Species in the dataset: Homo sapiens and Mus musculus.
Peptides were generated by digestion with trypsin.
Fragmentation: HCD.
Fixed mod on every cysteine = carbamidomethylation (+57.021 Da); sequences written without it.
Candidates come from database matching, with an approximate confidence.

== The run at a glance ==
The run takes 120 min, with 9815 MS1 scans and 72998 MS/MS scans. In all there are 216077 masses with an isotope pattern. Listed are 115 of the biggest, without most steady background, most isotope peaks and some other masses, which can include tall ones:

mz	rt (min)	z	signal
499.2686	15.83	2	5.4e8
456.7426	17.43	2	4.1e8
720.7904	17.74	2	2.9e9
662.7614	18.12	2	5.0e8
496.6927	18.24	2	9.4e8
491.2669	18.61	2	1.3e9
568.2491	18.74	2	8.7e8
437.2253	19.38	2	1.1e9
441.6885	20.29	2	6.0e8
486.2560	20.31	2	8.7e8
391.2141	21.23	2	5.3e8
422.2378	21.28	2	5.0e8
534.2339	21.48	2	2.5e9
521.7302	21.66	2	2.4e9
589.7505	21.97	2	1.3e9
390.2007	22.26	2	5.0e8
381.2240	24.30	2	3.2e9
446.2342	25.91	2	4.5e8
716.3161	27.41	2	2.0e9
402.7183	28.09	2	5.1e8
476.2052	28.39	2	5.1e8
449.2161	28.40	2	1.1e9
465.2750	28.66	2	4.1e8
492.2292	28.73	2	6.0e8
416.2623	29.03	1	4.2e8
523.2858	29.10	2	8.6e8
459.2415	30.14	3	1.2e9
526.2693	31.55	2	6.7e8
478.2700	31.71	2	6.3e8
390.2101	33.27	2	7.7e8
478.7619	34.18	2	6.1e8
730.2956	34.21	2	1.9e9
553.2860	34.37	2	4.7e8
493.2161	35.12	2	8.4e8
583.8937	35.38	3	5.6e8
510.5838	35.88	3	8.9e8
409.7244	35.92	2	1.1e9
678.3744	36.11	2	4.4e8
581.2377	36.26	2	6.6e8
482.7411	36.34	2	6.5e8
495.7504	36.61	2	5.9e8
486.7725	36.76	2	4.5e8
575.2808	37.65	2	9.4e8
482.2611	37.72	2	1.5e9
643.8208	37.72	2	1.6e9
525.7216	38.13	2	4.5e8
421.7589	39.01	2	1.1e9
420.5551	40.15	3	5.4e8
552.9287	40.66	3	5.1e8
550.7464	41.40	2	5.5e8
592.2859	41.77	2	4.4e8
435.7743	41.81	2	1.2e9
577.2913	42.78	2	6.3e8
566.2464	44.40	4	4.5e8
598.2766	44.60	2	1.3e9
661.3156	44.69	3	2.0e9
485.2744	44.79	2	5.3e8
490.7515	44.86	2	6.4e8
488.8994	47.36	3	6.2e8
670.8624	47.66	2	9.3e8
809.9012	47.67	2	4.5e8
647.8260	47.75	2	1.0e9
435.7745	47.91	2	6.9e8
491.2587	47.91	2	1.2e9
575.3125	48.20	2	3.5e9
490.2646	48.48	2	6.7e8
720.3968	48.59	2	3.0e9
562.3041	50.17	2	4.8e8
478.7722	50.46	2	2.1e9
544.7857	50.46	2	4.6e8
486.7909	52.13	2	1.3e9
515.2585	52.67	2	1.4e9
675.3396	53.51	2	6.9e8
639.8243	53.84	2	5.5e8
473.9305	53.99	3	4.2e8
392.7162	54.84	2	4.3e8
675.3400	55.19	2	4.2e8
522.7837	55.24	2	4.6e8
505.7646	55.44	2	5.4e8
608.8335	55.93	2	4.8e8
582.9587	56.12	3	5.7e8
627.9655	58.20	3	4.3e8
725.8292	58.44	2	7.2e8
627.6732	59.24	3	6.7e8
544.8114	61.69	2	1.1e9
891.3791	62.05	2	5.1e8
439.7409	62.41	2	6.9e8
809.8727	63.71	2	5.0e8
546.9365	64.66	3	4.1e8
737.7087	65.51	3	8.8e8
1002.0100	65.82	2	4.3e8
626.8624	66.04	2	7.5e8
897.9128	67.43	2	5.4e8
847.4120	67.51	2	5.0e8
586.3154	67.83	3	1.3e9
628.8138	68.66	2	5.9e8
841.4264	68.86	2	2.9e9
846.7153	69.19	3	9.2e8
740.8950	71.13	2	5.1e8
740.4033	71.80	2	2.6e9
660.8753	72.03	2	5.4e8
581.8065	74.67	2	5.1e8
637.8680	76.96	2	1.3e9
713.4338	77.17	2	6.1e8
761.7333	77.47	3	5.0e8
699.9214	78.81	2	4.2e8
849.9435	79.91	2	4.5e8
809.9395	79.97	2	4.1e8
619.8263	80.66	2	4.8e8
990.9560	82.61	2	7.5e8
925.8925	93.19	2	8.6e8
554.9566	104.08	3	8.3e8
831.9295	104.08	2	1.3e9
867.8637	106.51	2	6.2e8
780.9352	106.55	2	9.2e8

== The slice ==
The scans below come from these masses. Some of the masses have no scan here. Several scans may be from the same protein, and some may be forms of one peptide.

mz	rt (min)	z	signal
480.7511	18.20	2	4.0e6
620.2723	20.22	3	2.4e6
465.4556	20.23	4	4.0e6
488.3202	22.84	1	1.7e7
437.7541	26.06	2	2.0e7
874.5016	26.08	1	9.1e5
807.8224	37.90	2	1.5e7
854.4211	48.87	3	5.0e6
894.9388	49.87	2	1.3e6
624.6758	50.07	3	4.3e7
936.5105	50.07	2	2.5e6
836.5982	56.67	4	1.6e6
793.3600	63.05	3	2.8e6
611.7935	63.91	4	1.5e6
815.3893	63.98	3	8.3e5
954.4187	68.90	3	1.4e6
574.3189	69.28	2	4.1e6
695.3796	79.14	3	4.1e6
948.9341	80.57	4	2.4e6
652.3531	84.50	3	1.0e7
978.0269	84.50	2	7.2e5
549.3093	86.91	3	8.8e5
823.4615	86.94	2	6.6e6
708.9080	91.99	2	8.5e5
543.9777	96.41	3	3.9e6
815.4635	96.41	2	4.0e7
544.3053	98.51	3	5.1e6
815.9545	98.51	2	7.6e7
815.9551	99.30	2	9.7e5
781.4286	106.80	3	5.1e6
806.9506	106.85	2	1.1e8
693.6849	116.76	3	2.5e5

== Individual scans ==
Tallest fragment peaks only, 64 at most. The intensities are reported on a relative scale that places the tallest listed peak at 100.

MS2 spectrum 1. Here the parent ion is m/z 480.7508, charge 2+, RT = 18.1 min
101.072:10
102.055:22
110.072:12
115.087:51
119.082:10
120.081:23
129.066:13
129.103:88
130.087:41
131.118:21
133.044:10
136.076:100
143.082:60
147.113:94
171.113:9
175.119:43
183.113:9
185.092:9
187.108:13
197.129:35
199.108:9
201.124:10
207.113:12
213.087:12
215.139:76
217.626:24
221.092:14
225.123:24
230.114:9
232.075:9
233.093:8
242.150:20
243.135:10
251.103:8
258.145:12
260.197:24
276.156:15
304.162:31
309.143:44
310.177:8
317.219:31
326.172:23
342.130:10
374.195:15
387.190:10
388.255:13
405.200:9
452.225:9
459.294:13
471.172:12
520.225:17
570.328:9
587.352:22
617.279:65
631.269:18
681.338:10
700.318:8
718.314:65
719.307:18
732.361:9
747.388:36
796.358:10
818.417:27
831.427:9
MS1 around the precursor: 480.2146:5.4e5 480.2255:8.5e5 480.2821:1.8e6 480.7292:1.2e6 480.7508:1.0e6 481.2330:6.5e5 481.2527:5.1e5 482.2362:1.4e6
Rank 1: AAACQAAGIK
Confidence: 99%
Ion assignments: imm. Q 101.072, a2 115.087, y1-H2O 129.103, y1-NH3 130.087, imm. C(cam) 133.044, b2 143.082, y1 147.113, int. AGI 242.150, y2 260.197, y3 317.219, y7++ 374.195, y4 388.255, y5 459.294, y6-NH3 570.328, y6 587.352, y7 747.388, y8 818.417

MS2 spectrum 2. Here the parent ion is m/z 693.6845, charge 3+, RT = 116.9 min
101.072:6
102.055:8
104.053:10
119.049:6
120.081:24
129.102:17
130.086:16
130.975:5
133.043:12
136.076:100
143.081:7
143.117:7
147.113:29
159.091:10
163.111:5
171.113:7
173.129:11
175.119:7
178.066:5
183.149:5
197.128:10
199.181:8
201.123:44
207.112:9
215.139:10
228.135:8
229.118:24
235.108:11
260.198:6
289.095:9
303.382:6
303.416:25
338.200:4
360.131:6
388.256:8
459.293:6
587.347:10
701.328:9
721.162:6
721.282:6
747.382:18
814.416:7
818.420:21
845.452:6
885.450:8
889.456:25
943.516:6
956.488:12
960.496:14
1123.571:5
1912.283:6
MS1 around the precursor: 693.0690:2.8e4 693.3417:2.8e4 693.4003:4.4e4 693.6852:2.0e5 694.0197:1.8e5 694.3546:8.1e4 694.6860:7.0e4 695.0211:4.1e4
Relative to scan 1, this peptide measures about 1118.54 Da heavier. Recurring here: that scan's y1, y2, y4, y5, y6, y7 and y8.
Rank 1: DILCQALAAYAAACQAAGIK
Confidence: 99%
Ion assignments: imm. Q 101.072, y1-H2O 129.102, y1-NH3 130.086, imm. C(cam) 133.043, imm. Y 136.076, int. AA 143.081, int. GI-CO 143.117, y1 147.113, int. GI 171.113, a2 201.123, int. AY-CO 207.112, b2 229.118, int. AY 235.108, y2 260.198, int. CQ 289.095, int. CQA 360.131, y4 388.256, y5 459.293, y6 587.347, b6 701.328, y7 747.382, b7 814.416, y8 818.420, b8 885.450, y9 889.456, b9 956.488, y10 960.496

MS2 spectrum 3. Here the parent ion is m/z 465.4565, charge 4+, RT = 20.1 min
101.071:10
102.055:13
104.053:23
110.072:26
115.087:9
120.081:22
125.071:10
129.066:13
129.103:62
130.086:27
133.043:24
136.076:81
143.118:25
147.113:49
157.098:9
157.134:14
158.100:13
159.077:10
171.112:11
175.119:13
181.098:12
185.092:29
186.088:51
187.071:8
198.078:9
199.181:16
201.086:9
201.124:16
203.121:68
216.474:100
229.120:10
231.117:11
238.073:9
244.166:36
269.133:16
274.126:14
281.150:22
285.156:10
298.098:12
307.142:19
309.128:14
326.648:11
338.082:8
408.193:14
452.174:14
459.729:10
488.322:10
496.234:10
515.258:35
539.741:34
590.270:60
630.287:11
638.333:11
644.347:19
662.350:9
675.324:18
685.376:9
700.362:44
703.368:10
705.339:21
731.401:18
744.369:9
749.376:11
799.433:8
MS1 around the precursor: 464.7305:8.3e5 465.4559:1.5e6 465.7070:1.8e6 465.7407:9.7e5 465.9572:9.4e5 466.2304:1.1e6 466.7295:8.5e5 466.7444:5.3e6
Rank 1: DPCHGITCRPQETCK
Confidence: 99%
Ion assignments: imm. Q 101.071, imm. E 102.055, imm. H 110.072, y1-H2O 129.103, y1-NH3 130.086, imm. C(cam) 133.043, y1 147.113, a2 185.092, y2 307.142, y3 408.193, int. PCHG 452.174, y7++ 459.729, y12+++ 496.234, y8++ 539.741, y9++ 590.270, y11++ 675.324

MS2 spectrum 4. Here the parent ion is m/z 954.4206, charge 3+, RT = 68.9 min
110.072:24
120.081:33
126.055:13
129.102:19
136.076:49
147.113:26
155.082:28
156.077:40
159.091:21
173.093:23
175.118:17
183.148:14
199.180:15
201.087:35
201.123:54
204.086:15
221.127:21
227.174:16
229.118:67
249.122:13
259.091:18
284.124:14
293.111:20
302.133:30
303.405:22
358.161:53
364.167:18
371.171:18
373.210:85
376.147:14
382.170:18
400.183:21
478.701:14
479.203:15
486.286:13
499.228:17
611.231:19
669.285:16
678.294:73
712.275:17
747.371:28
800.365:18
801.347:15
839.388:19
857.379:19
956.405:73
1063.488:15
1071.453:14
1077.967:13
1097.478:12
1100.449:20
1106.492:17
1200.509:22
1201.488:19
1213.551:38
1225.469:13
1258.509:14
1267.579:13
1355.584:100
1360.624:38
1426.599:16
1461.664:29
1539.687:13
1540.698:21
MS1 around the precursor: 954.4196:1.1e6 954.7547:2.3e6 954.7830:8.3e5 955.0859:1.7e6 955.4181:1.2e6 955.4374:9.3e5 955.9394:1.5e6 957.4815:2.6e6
Rank 1: VEEYEGPGFCGPLAPGTGSPFTSCHAH
Confidence: 99%
Ion assignments: imm. H 110.072, imm. F 120.081, imm. Y 136.076, int. GP 155.082, y1 156.077, a2 201.123, int. FT-CO 221.127, b2 229.118, int. FT 249.122, int. EE 259.091, int. EGP 284.124, int. EY 293.111, b3 358.161, y3 364.167, y8++ 478.701, y8++ iso1 479.203, y5 611.231, y13-H2O++ 669.285, y13++ 678.294, y6 712.275, y8 956.405, y21++ 1077.967, y22-H2O++ 1097.478, y10 1100.449, y22++ 1106.492, y11 1201.488, b11 1225.469, y12 1258.509, y13 1355.584, y14 1426.599, y15 1539.687, y15 iso1 1540.698

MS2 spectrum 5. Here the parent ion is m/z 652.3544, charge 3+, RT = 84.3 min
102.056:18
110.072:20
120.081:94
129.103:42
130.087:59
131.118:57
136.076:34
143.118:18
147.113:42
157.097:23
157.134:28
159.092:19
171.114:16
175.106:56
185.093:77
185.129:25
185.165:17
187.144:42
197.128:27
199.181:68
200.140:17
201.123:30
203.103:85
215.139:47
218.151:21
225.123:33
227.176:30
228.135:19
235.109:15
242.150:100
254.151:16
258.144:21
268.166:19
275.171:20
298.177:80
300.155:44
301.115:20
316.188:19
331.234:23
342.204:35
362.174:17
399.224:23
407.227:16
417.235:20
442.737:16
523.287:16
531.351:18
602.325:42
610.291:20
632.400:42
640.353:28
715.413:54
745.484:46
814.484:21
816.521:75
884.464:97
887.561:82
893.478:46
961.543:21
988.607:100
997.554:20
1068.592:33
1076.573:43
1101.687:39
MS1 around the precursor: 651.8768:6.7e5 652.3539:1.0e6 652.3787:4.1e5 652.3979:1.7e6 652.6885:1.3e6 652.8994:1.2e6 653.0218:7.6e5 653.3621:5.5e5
Rank 1: LQVNGEFVALPFHLDQK
Confidence: 90%
Ion assignments: imm. E 102.056, imm. H 110.072, imm. F 120.081, y1-H2O 129.103, y1-NH3 130.087, y1 147.113, b2-NH3 225.123, b2 242.150, y2-NH3 258.144, y2 275.171, int. NGE 301.115, y7++ 442.737, y5 640.353, y7 884.464, y8 997.554, y9 1068.592
Probable second peptide in the scan: TTLTAAITTVLAK (2+), giving b2 203.103, y2 218.151, b3 316.188, y3 331.234, b4 417.235, y5 531.351, y6 632.400, y7 745.484, y8 816.521, y9 887.561, y10 988.607, y11 1101.687

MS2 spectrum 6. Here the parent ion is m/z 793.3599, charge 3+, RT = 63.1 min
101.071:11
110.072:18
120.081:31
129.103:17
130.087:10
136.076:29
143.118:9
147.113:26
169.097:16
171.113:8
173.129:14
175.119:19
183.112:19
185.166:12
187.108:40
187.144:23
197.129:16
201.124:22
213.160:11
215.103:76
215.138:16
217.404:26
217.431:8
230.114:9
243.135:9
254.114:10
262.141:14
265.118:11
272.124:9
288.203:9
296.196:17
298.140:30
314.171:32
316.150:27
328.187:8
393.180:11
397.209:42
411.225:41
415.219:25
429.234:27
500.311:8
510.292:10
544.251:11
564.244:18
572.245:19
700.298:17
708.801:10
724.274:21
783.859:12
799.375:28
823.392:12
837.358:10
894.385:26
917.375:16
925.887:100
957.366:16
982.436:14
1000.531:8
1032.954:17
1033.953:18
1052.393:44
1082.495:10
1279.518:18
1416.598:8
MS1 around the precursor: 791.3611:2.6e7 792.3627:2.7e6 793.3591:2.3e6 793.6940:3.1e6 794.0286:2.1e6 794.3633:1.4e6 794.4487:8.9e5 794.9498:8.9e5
Rank 1: VDVTLPSSYHGAVCGLCGNM[+15.9949]D[-18.0106]K
Confidence: 25%
Lower-ranked matches: anything else [75%]
Ion assignments: imm. H 110.072, y1-H2O 129.103, y1-NH3 130.087, imm. Y 136.076, int. AV-CO 143.118, y1 147.113, int. AV 171.113, int. VT-CO 173.129, int. VT-H2O 183.112, a2 187.108, int. TL-CO 187.144, int. TL-H2O 197.129, int. VT 201.124, b2 215.103, int. TL 215.138, int. PSS-H2O 254.114, int. PSS 272.124, int. DVT-H2O 298.140, b3 314.171, int. DVT 316.150, b4-H2O 397.209, b4 415.219, int. DVTL 429.234, b5-H2O 510.292, int. PSSYH 572.245, y13++ 708.801, y17-NH3++ 917.375, y17++ 925.887, y18++ 982.436, y19++ 1032.954, y9 1052.393, y20++ 1082.495, y12 1279.518, y13 1416.598

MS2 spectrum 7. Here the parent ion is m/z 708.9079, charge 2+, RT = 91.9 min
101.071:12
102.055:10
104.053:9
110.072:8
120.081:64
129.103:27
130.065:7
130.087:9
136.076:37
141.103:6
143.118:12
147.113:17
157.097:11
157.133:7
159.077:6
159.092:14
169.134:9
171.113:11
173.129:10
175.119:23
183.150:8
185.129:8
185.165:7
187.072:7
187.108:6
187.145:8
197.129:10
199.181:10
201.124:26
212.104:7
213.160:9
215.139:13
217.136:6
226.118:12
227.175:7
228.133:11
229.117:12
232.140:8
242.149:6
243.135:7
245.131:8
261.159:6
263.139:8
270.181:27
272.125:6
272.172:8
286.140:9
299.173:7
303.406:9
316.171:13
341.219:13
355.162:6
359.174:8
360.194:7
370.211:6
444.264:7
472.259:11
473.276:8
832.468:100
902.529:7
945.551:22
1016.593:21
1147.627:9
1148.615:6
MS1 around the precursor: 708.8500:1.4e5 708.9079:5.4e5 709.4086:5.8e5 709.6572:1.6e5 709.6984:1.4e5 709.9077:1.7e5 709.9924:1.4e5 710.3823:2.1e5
Rank 1: GVLMALPVYLAGGR
Confidence: 99%
Ion assignments: imm. M 104.053, a2 129.103, imm. Y 136.076, b2 157.097, y1 175.119, y2 232.140, int. LAG 242.149, b3 270.181, int. LAGG 299.173, int. LMA 316.171, int. PVY 360.194, a5 444.264, b5 472.259, int. LPVY 473.276, y8 832.468, y9 945.551, y10 1016.593, y11 1147.627

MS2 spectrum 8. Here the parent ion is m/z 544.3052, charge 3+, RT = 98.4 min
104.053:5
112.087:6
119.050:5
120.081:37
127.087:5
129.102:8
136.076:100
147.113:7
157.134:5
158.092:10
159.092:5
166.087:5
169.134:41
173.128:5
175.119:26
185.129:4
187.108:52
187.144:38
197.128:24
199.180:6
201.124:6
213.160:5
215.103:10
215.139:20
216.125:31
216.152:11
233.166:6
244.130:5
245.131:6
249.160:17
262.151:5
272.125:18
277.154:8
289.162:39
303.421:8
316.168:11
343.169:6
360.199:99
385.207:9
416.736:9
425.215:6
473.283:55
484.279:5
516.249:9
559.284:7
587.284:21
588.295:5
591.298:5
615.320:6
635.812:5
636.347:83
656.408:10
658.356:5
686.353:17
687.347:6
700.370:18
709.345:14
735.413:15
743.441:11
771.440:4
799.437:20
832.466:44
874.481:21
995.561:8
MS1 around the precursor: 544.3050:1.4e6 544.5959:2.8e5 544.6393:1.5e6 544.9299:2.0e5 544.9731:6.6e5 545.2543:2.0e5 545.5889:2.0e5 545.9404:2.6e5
Compared with scan 7, this peptide measures about 214.09 Da heavier. Shared peaks include that scan's y1 and y8. Shifted by that mass: that scan's b3 to 484.279 (b5 here), b5 to 686.353 (b7 here).
Rank 1: VN[+0.9840]GVLMALPVYLAGGR
Confidence: 98%
Ion assignments: imm. M 104.053, imm. R-NH3 112.087, imm. Y 136.076, int. AL-CO 157.134, y1-NH3 158.092, int. PV-CO 169.134, y1 175.119, int. AL 185.129, a2 187.108, int. PV 197.128, int. VL 213.160, b2 215.103, a3 244.130, int. LM 245.131, int. YL-CO 249.160, b3 272.125, int. YL 277.154, y3 289.162, int. LMA 316.168, y4-NH3 343.169, y4 360.199, int. N[+0.9840]GVL 385.207, y8++ 416.736, y5 473.283, b5 484.279, b6 615.320, y6 636.347, a7 658.356, b7 686.353, y7 735.413, a8 771.440, b8 799.437, y8 832.466, b10 995.561

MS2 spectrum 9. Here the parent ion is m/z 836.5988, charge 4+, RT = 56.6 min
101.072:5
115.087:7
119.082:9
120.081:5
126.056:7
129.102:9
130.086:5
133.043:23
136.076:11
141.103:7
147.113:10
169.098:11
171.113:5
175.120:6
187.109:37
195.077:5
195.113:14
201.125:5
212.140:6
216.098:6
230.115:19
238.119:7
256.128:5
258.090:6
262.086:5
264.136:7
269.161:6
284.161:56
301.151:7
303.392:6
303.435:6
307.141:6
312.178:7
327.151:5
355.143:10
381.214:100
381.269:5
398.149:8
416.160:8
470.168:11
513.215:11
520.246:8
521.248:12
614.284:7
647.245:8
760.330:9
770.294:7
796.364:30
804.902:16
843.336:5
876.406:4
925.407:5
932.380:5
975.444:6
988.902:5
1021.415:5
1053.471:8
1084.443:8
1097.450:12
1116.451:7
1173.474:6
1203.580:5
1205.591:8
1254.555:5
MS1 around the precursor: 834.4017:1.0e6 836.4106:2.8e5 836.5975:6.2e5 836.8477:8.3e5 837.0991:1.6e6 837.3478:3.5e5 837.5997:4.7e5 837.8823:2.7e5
Rank 1: TQAGCEITCPDNSHYELCGPPCPASCPPPA
Confidence: 90%
Ion assignments: imm. Q 101.072, imm. C(cam) 133.043, imm. Y 136.076, y2-H2O 169.098, y2 187.109, int. PP 195.113, b2 230.115, int. PAS-H2O 238.119, int. PAS 256.128, int. CP 258.090, int. TC 262.086, y3 284.161, b3 301.151, int. PPC 355.143, y4 381.214, int. CPAS 416.160, int. PCPAS 513.215, b6 647.245, b7 760.330, y8 796.364, b16++ 932.380, b17++ 988.902, b9 1021.415, b19++ 1097.450

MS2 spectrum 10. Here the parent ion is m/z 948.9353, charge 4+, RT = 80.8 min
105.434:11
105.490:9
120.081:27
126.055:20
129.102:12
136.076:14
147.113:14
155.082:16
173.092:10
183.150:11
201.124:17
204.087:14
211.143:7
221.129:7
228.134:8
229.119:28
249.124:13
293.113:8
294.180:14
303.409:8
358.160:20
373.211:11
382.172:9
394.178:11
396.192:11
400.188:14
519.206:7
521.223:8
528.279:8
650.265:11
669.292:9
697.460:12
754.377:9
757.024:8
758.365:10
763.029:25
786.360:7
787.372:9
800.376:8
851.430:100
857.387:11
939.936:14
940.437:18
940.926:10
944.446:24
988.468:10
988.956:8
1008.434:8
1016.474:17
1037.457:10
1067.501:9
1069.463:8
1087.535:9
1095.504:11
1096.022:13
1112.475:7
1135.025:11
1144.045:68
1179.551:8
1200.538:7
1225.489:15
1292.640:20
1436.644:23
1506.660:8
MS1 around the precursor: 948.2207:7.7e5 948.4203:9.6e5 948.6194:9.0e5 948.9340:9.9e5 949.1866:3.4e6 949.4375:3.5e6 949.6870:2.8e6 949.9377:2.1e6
Relative to scan 4, this peptide measures about 931.47 Da heavier. Recurring here: scan 4's b2, b3 and b11. Moved by the same mass, divided by the ion's charge: scan 4's y8++ to 944.446 (y16++ here), y13++ to 1144.045 (y21++ here).
Rank 1: VEEYEGPGFCGPLAPGTGSPFTSCHAHVPPESFFK
Confidence: 99%
Ion assignments: imm. F 120.081, y1-H2O 129.102, imm. Y 136.076, y1 147.113, int. GP 155.082, int. PL-CO 183.150, a2 201.124, int. PL 211.143, y3++ 221.129, b2 229.119, int. FT 249.124, int. EY 293.113, y2 294.180, b3 358.160, int. PGFCG 519.206, b4 521.223, y4 528.279, b5 650.265, y6 754.377, y21+++ 763.029, y7 851.430, y16++ 944.446, b9 1008.434, y18++ 1016.474, y20++ 1095.504, y21-H2O++ 1135.025, y21++ 1144.045, y22++ 1179.551, b11 1225.489, b14 1506.660

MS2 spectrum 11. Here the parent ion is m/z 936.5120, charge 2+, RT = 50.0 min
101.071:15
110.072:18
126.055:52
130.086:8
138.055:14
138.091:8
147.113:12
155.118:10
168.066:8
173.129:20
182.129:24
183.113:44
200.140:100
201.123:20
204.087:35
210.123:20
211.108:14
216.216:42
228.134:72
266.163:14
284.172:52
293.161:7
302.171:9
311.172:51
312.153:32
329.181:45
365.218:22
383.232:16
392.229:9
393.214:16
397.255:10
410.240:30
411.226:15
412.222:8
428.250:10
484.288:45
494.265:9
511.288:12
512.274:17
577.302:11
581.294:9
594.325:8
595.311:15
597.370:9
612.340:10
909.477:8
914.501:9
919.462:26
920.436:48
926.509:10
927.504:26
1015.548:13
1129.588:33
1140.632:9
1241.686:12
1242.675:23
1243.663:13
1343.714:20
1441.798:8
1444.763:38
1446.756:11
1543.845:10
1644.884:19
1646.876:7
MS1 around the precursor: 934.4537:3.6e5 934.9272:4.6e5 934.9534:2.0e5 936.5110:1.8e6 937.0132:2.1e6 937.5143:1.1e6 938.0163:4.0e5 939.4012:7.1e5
Rank 1: QVTVTTLNTN[+203.0794]ISIHK
Confidence: 85%
Lower-ranked matches: anything else [15%]
Ion assignments: a1 101.071, imm. H 110.072, y1-NH3 130.086, y1 147.113, int. VT-CO 173.129, int. VT-H2O 183.113, a2 200.140, int. VT 201.123, b2-H2O 210.123, b2-NH3 211.108, b2 228.134, y2-H2O 266.163, y2 284.172, int. TVT 302.171, b3-H2O 311.172, b3-NH3 312.153, b3 329.181, y3 397.255, b4-H2O 410.240, b4-NH3 411.226, b4 428.250, y4 484.288, b5-H2O 511.288, b5-NH3 512.274, y5 597.370, b6-H2O 612.340, y6 914.501, p-H2O++ 927.504, y7 1015.548, y8 1129.588, y9 1242.675, y10 1343.714, y11 1444.763, y12 1543.845, y13 1644.884

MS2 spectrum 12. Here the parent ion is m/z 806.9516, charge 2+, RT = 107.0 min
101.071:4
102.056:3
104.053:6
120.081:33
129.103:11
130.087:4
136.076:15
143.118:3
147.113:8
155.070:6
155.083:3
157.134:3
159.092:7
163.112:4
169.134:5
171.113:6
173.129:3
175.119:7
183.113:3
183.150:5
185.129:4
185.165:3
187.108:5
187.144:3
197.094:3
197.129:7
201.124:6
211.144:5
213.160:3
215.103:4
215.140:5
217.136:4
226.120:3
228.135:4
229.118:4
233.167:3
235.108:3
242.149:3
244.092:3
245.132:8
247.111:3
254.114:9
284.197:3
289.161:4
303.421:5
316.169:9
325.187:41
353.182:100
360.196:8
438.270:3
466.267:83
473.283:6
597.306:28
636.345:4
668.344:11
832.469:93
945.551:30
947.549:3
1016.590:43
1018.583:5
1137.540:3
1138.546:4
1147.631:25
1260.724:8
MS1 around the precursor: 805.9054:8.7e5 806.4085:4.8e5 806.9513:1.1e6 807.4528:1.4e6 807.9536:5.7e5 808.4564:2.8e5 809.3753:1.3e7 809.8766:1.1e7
Compared with scan 8, this peptide measures about 18.01 Da lighter. The peaks in common include that scan's y1, y3, y4, y5, y6 and y8. Moved by the same mass: that scan's b2 to 197.094, b3 to 254.114, b5 to 466.267, b6 to 597.306, b7 to 668.344.
Rank 1: VN[-17.0265]GVLMALPVYLAGGR
Confidence: 70%
Lower-ranked matches: anything else [30%]
Ion assignments: imm. M 104.053, imm. Y 136.076, int. AL-CO 157.134, int. PV-CO 169.134, y1 175.119, int. LP-CO 183.150, int. AL 185.129, int. VL-CO 185.165, b2 197.094, int. PV 197.129, int. LP 211.144, int. VL 213.160, int. LM-CO 217.136, a3 226.120, int. LAG 242.149, int. LM 245.132, b3 254.114, y3 289.161, int. LMA 316.169, a4 325.187, b4 353.182, y4 360.196, a5 438.270, b5 466.267, y5 473.283, b6 597.306, y6 636.345, b7 668.344, y8 832.469, y9 945.551, y10 1016.590, y11 1147.631, y12 1260.724

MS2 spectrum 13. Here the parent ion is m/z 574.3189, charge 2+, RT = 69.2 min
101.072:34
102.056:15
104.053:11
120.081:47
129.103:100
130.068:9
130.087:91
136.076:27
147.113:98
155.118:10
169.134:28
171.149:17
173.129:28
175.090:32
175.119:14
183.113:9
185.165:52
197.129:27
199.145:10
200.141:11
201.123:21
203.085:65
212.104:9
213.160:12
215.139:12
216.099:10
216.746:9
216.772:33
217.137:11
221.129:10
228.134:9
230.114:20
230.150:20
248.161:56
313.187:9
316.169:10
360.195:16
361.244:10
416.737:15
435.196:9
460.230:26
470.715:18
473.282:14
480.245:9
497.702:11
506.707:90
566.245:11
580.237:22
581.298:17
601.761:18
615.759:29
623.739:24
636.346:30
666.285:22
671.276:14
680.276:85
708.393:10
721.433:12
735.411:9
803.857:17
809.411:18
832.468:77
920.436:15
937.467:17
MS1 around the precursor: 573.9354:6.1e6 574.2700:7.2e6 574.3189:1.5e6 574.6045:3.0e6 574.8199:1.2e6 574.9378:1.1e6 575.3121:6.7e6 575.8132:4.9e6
Compared with scan 7, the neutral mass is about 269.18 Da lighter. The peaks in common include scan 7's y1 and y8. Moved by the same mass: that scan's b5 to 203.085 (b2 here).
Rank 1: MALPVYLAGGR
Confidence: 99%
Ion assignments: imm. M 104.053, imm. Y 136.076, a2 175.090, y1 175.119, b2 203.085, b3 316.169, y4 360.195, y8++ 416.737, y5 473.282, y6 636.346, y7 735.411, y8 832.468

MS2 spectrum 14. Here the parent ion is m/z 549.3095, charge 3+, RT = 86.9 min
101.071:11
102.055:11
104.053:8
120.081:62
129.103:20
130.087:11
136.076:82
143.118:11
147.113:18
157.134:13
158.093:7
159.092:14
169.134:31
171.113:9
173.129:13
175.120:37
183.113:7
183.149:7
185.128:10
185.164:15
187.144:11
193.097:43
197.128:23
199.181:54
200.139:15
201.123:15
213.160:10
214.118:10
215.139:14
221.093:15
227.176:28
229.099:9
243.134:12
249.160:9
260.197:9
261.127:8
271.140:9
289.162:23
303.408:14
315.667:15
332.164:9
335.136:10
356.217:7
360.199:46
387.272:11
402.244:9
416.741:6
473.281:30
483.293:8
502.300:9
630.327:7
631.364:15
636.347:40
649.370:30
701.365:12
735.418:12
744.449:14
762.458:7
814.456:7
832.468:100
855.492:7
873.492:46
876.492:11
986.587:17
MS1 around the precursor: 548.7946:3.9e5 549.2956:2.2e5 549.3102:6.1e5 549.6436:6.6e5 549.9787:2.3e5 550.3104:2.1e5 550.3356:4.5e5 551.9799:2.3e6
Compared with scan 8, the neutral mass is about 15.01 Da heavier. Recurring here: that scan's y1, y3, y4, y5, y6, y7, y8 and y8++. Shifted by that mass: that scan's b6 to 630.327, b7 to 701.365, b8 to 814.456.
Rank 1: VNGVLM[+15.9949]ALPVYLAGGR
Confidence: 99%
Ion assignments: imm. M 104.053, imm. Y 136.076, y1-NH3 158.093, y1 175.120, b2 214.118, b3 271.140, y3 289.162, int. LM[+15.9949]A 332.164, y4 360.199, y8++ 416.741, y5 473.281, b5 483.293, b6 630.327, y6 636.347, b7 701.365, y7 735.418, b8 814.456, y8 832.468

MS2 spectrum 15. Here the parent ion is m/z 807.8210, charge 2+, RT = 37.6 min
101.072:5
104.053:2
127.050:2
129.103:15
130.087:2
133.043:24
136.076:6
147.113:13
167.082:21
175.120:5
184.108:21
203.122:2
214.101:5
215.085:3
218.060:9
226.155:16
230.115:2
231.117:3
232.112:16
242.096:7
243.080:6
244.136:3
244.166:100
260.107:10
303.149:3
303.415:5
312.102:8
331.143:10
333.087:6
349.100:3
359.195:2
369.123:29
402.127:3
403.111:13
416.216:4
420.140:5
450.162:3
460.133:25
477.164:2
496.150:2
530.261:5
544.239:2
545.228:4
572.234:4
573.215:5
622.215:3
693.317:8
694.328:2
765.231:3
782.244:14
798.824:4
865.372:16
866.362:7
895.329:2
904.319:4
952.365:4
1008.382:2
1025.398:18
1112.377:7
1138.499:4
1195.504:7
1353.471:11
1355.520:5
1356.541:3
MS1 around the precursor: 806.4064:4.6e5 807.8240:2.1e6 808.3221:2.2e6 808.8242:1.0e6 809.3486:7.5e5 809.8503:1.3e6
Rank 1: QMCGLCGDYNGDPK
Confidence: 99%
Ion assignments: a1 101.072, imm. M 104.053, y1-H2O 129.103, y1-NH3 130.087, imm. C(cam) 133.043, imm. Y 136.076, y1 147.113, int. CG 218.060, y2-H2O 226.155, a2 232.112, b2-H2O 242.096, b2-NH3 243.080, y2 244.166, b2 260.107, int. CGL 331.143, int. CGD 333.087, int. MCG 349.100, y3 359.195, b3-H2O 402.127, b3-NH3 403.111, y4 416.216, b3 420.140, int. GDYN 450.162, b4-NH3 460.133, b4 477.164, int. CGDY 496.150, y5 530.261, b5-H2O 572.234, b5-NH3 573.215, y6 693.317, p-H2O++ 798.824, y8 865.372, b8-H2O 904.319, y9-NH3 1008.382, y9 1025.398, y10 1138.499, y11 1195.504, b12-H2O 1353.471, y12 1355.520

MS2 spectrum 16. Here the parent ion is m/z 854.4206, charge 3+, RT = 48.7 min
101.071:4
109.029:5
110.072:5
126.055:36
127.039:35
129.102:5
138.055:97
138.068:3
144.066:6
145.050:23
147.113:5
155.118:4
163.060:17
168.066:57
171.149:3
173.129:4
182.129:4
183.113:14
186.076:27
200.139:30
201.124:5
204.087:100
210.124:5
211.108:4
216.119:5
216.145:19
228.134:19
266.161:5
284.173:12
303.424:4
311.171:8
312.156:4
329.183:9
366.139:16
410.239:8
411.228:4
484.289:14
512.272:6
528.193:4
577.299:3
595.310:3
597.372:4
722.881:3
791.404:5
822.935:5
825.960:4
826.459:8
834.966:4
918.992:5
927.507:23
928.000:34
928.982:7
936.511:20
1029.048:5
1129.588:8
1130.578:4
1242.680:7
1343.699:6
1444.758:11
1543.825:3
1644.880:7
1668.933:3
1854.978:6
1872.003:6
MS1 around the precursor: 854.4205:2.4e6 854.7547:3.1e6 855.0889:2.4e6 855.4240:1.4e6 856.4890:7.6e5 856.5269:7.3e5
Rank 1: QVTVTTLNTN[+892.3172]ISIHK
Confidence: 90%
Ion assignments: a1 101.071, imm. H 110.072, y1-H2O 129.102, HexNAc fragment oxonium 138.055, HexNAc fragment oxonium 144.066, y1 147.113, HexNAc-2H2O oxonium 168.066, int. VT-CO 173.129, int. VT-H2O 183.113, HexNAc-H2O oxonium 186.076, a2 200.139, int. VT 201.124, HexNAc oxonium 204.087, b2-H2O 210.124, b2-NH3 211.108, b2 228.134, y2-H2O 266.161, y2 284.173, b3-H2O 311.171, b3-NH3 312.156, b3 329.183, HexHexNAc oxonium 366.139, b4-H2O 410.239, b4-NH3 411.228, y4 484.289, b5-NH3 512.272, Hex2HexNAc oxonium 528.193, y5 597.372, Y0++ 834.966, Y1++ 936.511, Y0 1668.933, Y1 1872.003

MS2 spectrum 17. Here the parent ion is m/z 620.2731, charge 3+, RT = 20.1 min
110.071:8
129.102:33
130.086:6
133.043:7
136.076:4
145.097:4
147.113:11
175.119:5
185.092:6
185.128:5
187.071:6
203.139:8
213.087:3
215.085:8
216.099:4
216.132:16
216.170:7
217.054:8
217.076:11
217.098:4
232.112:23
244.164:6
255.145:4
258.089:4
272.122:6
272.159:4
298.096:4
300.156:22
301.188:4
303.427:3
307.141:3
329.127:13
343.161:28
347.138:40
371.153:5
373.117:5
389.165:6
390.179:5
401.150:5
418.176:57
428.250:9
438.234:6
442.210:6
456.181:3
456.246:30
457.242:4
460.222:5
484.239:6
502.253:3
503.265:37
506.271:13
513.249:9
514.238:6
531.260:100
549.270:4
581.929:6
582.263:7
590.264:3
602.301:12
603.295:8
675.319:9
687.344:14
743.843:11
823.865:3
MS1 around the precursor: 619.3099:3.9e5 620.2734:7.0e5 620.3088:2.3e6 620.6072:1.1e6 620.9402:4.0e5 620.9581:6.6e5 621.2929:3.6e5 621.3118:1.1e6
Same neutral mass as scan 3, in a different charge state and at about the same time. Shared peaks include scan 3's y1, y2, y9++ and y11++.
Rank 1: DPCHGITCRPQETCK
Confidence: 90%
Ion assignments: imm. H 110.071, y1-H2O 129.102, y1-NH3 130.086, imm. C(cam) 133.043, y1 147.113, a2 185.092, b2 213.087, y2 307.141, b3 373.117, y3-H2O 390.179, y14+++ 581.929, y14+++ iso1 582.263, y9++ 590.264, y11++ 675.319, y12++ 743.843, y13++ 823.865

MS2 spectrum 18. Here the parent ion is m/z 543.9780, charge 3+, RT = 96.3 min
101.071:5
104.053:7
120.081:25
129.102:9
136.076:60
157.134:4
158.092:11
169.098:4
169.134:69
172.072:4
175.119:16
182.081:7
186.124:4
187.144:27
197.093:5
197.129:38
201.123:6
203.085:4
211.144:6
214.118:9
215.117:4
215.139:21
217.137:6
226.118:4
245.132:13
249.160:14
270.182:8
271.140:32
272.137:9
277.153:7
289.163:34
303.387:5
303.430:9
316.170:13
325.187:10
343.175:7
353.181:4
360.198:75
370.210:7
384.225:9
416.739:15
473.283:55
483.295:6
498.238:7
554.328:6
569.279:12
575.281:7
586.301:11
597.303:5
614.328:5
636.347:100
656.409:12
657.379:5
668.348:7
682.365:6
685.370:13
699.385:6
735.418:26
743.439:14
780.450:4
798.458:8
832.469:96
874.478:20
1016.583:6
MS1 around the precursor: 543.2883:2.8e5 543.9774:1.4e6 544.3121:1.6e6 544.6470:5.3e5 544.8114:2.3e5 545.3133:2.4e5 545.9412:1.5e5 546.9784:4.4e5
Against scan 8, this peptide measures about 0.98 Da lighter. The peaks in common include scan 8's y1, y3, y4, y5, y6, y7, y8 and y8++. Shifted by that mass: scan 8's b2 to 214.118, b3 to 271.140, b5 to 483.295, b6 to 614.328, b7 to 685.370.
Rank 1: VNGVLMALPVYLAGGR
Confidence: 99%
Ion assignments: imm. M 104.053, imm. Y 136.076, y1-NH3 158.092, int. PV-CO 169.134, int. NG 172.072, y1 175.119, a2 186.124, b2-NH3 197.093, int. PV 197.129, int. MA 203.085, int. LP 211.144, b2 214.118, y2-NH3 215.117, int. LM-CO 217.137, int. LM 245.132, int. YL-CO 249.160, int. GVL 270.182, b3 271.140, y3-NH3 272.137, int. YL 277.153, y3 289.163, int. LMA 316.170, y4-NH3 343.175, b4-NH3 353.181, y4 360.198, b4 370.210, int. NGVL 384.225, y8++ 416.739, y5 473.283, b5 483.295, b6-NH3 597.303, b6 614.328, y6 636.347, a7 657.379, b7-NH3 668.348, b7 685.370, y7 735.418, b8-H2O 780.450, b8 798.458, y8 832.469, y10 1016.583

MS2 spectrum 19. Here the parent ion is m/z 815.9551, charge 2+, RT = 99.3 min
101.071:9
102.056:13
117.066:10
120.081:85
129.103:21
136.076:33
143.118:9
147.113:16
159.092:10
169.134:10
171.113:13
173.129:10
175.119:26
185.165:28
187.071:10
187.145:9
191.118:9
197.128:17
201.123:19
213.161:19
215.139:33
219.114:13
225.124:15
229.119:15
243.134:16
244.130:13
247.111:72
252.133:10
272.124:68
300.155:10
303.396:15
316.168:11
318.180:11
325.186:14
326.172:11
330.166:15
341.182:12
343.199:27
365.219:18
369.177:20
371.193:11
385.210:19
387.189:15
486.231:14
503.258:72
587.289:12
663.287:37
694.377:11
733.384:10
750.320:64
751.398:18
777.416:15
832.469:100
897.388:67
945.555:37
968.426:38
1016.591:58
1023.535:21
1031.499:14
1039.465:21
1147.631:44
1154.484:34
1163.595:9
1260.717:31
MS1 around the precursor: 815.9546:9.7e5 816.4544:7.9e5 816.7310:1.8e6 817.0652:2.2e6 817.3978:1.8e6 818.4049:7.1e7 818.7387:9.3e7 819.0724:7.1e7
The same neutral mass as scan 8, in a different charge state. The peaks in common include scan 8's b3, y1 and y8.
Rank 1: VN[+0.9840]GVLMALPVYLAGGR
Confidence: 90%
Ion assignments: imm. Y 136.076, y1 175.119, a3 244.130, b3 272.124, int. LMA 316.168, a4 343.199, b4 371.193, int. N[+0.9840]GVL 385.210, y8 832.469, y9 945.555, y10 1016.591, y11 1147.631, y12 1260.717

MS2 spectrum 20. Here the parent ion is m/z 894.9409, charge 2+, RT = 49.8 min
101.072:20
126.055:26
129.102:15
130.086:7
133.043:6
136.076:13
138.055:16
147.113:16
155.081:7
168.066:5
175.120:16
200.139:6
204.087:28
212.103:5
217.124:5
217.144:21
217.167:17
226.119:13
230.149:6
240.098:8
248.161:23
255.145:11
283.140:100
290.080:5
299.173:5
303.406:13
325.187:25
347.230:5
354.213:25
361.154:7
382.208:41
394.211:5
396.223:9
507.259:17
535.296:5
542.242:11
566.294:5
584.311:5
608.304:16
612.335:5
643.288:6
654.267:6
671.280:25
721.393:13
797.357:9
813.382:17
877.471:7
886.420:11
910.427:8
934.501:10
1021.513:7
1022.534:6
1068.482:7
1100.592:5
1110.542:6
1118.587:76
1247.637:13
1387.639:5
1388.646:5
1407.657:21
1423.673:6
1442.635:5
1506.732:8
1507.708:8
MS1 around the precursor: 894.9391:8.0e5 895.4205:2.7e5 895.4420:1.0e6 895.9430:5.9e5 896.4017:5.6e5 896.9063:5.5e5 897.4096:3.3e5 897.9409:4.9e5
Rank 1: PGQVCEPSGGVLTCVTK
Confidence: 99%
Ion assignments: imm. Q 101.072, y1-H2O 129.102, y1-NH3 130.086, imm. C(cam) 133.043, y1 147.113, b2 155.081, y2-H2O 230.149, y2 248.161, a3 255.145, b3 283.140, int. CE 290.080, y3 347.230, a4 354.213, int. TCV 361.154, b4 382.208, y4 507.259, b5 542.242, y5 608.304, a6 643.288, b6 671.280, y6 721.393, y8 877.471, p-NH3++ 886.420, y9 934.501, b11 1068.482, y11-H2O 1100.592, y11 1118.587, y12 1247.637, y13 1407.657, b14 1442.635, y14 1506.732

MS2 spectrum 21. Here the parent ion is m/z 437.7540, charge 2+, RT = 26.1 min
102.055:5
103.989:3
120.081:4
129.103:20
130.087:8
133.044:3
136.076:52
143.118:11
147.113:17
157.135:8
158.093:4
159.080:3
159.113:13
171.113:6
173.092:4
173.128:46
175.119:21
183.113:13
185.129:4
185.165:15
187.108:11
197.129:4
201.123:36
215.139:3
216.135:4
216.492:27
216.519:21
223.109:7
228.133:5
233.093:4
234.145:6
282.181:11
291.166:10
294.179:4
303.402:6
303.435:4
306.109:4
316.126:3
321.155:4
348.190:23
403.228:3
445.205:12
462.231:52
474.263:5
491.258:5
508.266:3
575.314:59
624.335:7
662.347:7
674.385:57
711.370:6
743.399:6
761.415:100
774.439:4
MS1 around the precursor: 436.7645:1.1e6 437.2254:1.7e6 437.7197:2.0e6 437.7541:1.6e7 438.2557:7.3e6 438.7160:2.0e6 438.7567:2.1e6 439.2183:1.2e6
Rank 1: ISVINGGSK
Confidence: 99%
Ion assignments: y1-H2O 129.103, y1-NH3 130.087, y1 147.113, int. SV-CO 159.113, a2 173.128, b2-H2O 183.113, int. SV 187.108, b2 201.123, y2-H2O 216.135, y5-NH3++ 223.109, int. IN 228.133, y2 234.145, b3-H2O 282.181, y3 291.166, int. NGGS 316.126, y4 348.190, y5-NH3 445.205, y5 462.231, y6 575.314, b7-NH3 624.335, y7 674.385, b8-NH3 711.370, y8-H2O 743.399, y8 761.415

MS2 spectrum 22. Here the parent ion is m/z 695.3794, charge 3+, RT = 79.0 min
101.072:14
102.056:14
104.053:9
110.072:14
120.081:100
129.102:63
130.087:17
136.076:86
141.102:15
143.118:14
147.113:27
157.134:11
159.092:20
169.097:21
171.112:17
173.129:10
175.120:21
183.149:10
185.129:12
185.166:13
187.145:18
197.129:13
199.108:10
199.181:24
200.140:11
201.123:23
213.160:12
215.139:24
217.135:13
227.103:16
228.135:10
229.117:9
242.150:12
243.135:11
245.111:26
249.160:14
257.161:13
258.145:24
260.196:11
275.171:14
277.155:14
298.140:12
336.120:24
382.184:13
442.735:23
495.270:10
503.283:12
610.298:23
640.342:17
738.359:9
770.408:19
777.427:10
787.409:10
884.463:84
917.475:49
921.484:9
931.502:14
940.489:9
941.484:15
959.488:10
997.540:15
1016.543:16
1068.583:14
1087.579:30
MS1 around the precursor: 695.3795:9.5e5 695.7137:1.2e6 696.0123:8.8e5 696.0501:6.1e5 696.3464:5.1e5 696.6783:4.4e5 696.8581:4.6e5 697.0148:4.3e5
Against scan 5, the neutral mass is about 129.08 Da heavier. Shared peaks include that scan's y1, y2, y5, y7, y7++, y8 and y9.
Rank 1: KLQVN[+0.9840]GEFVALPFHLDQK
Confidence: 80%
Lower-ranked matches: anything else [20%]
Ion assignments: imm. Q 101.072, imm. E 102.056, imm. H 110.072, imm. F 120.081, y1-H2O 129.102, y1-NH3 130.087, y1 147.113, y2-H2O 257.161, y2-NH3 258.145, y2 275.171, y7++ 442.735, int. LPFH 495.270, y4 503.283, int. PFHLD 610.298, y5 640.342, int. PFHLDQ 738.359, b7 770.408, y6 787.409, y7 884.463, b8 917.475, y8 997.540, b9 1016.543, y9 1068.583, b10 1087.579

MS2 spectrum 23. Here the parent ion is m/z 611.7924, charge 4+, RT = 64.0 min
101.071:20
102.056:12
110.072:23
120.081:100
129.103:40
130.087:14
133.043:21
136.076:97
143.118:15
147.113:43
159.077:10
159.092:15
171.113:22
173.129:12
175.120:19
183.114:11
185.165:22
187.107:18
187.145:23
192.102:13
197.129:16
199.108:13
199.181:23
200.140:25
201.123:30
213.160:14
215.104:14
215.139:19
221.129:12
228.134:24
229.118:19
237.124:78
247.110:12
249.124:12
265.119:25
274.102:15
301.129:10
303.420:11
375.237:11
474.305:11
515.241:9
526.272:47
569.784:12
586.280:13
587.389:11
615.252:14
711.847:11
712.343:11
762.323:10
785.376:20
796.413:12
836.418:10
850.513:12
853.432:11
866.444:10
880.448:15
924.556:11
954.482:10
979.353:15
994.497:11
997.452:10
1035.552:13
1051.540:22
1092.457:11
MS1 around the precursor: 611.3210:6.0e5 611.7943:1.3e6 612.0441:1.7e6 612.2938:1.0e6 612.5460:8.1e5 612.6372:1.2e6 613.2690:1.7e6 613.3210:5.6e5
Rank 1: YHGEQFCGLLTSPTGPLAACHK
Confidence: 99%
Ion assignments: imm. Q 101.071, imm. E 102.056, imm. H 110.072, imm. F 120.081, y1-H2O 129.103, y1-NH3 130.087, imm. C(cam) 133.043, imm. Y 136.076, y1 147.113, b2 301.129, y4 515.241, y10++ 526.272, y11++ 569.784, y5 586.280, b5 615.252, b6 762.323, y7 796.413, y8-NH3 836.418, y8 853.432, y9 954.482, y10 1051.540, b9 1092.457

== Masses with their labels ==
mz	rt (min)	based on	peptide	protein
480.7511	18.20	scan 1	AAACQAAGIK	Fcgbp
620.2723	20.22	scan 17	DPCHGITCRPQETCK	Fcgbp
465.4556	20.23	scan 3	DPCHGITCRPQETCK	Fcgbp
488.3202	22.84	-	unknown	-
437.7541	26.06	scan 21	ISVINGGSK	Fcgbp
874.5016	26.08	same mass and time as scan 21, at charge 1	ISVINGGSK	Fcgbp
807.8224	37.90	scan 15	QMCGLCGDYNGDPK	Fcgbp
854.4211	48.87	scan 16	QVTVTTLNTN[+892.3172]ISIHK	Fcgbp
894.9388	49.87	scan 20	PGQVCEPSGGVLTCVTK	Fcgbp
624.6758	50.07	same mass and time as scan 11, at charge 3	QVTVTTLNTN[+203.0794]ISIHK	Fcgbp
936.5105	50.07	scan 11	QVTVTTLNTN[+203.0794]ISIHK	Fcgbp
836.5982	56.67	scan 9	TQAGCEITCPDNSHYELCGPPCPASCPPPA	Fcgbp
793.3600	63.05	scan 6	VDVTLPSSYHGAVCGLCGNM[+15.9949]D[-18.0106]K (only a guess)	Fcgbp, if the peptide is right
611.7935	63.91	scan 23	YHGEQFCGLLTSPTGPLAACHK	Fcgbp
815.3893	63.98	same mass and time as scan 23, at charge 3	YHGEQFCGLLTSPTGPLAACHK	Fcgbp
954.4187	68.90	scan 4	VEEYEGPGFCGPLAPGTGSPFTSCHAH	Fcgbp
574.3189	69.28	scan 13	MALPVYLAGGR	Fcgbp
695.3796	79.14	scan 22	KLQVN[+0.9840]GEFVALPFHLDQK (uncertain)	Fcgbp, if the peptide is right
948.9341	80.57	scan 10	VEEYEGPGFCGPLAPGTGSPFTSCHAHVPPESFFK	Fcgbp
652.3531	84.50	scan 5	LQVNGEFVALPFHLDQK	Fcgbp
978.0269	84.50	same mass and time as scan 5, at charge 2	LQVNGEFVALPFHLDQK	Fcgbp
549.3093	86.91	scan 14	VNGVLM[+15.9949]ALPVYLAGGR	Fcgbp
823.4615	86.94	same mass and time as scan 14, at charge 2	VNGVLM[+15.9949]ALPVYLAGGR	Fcgbp
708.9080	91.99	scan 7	GVLMALPVYLAGGR	Fcgbp
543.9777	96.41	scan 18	VNGVLMALPVYLAGGR	Fcgbp
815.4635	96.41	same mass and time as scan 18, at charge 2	VNGVLMALPVYLAGGR	Fcgbp
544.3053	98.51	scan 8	VN[+0.9840]GVLMALPVYLAGGR	Fcgbp
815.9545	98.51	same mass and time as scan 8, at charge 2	VN[+0.9840]GVLMALPVYLAGGR	Fcgbp
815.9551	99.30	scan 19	VN[+0.9840]GVLMALPVYLAGGR	Fcgbp
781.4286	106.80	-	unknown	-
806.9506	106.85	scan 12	VN[-17.0265]GVLMALPVYLAGGR (uncertain)	Fcgbp, if the peptide is right
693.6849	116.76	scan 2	DILCQALAAYAAACQAAGIK	Fcgbp

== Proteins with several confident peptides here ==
- Scans 1, 2, 3, 4, 5, 7, 8, 9, 10, 11, 13, 14, 15, 16, 17, 18, 19, 20, 21 and 23: 15 peptides of Mucin-2 (Fcgbp, E9Q9C6, Mus musculus). These scans cover residues 969-982, 1035-1056, 1206-1237, 1314-1328, 1336-1360, 1449-1483, 1497-1516, 1522-1551 and 1731-1747 of its 2583 residues. Scans 6, 12 and 22 may belong here too.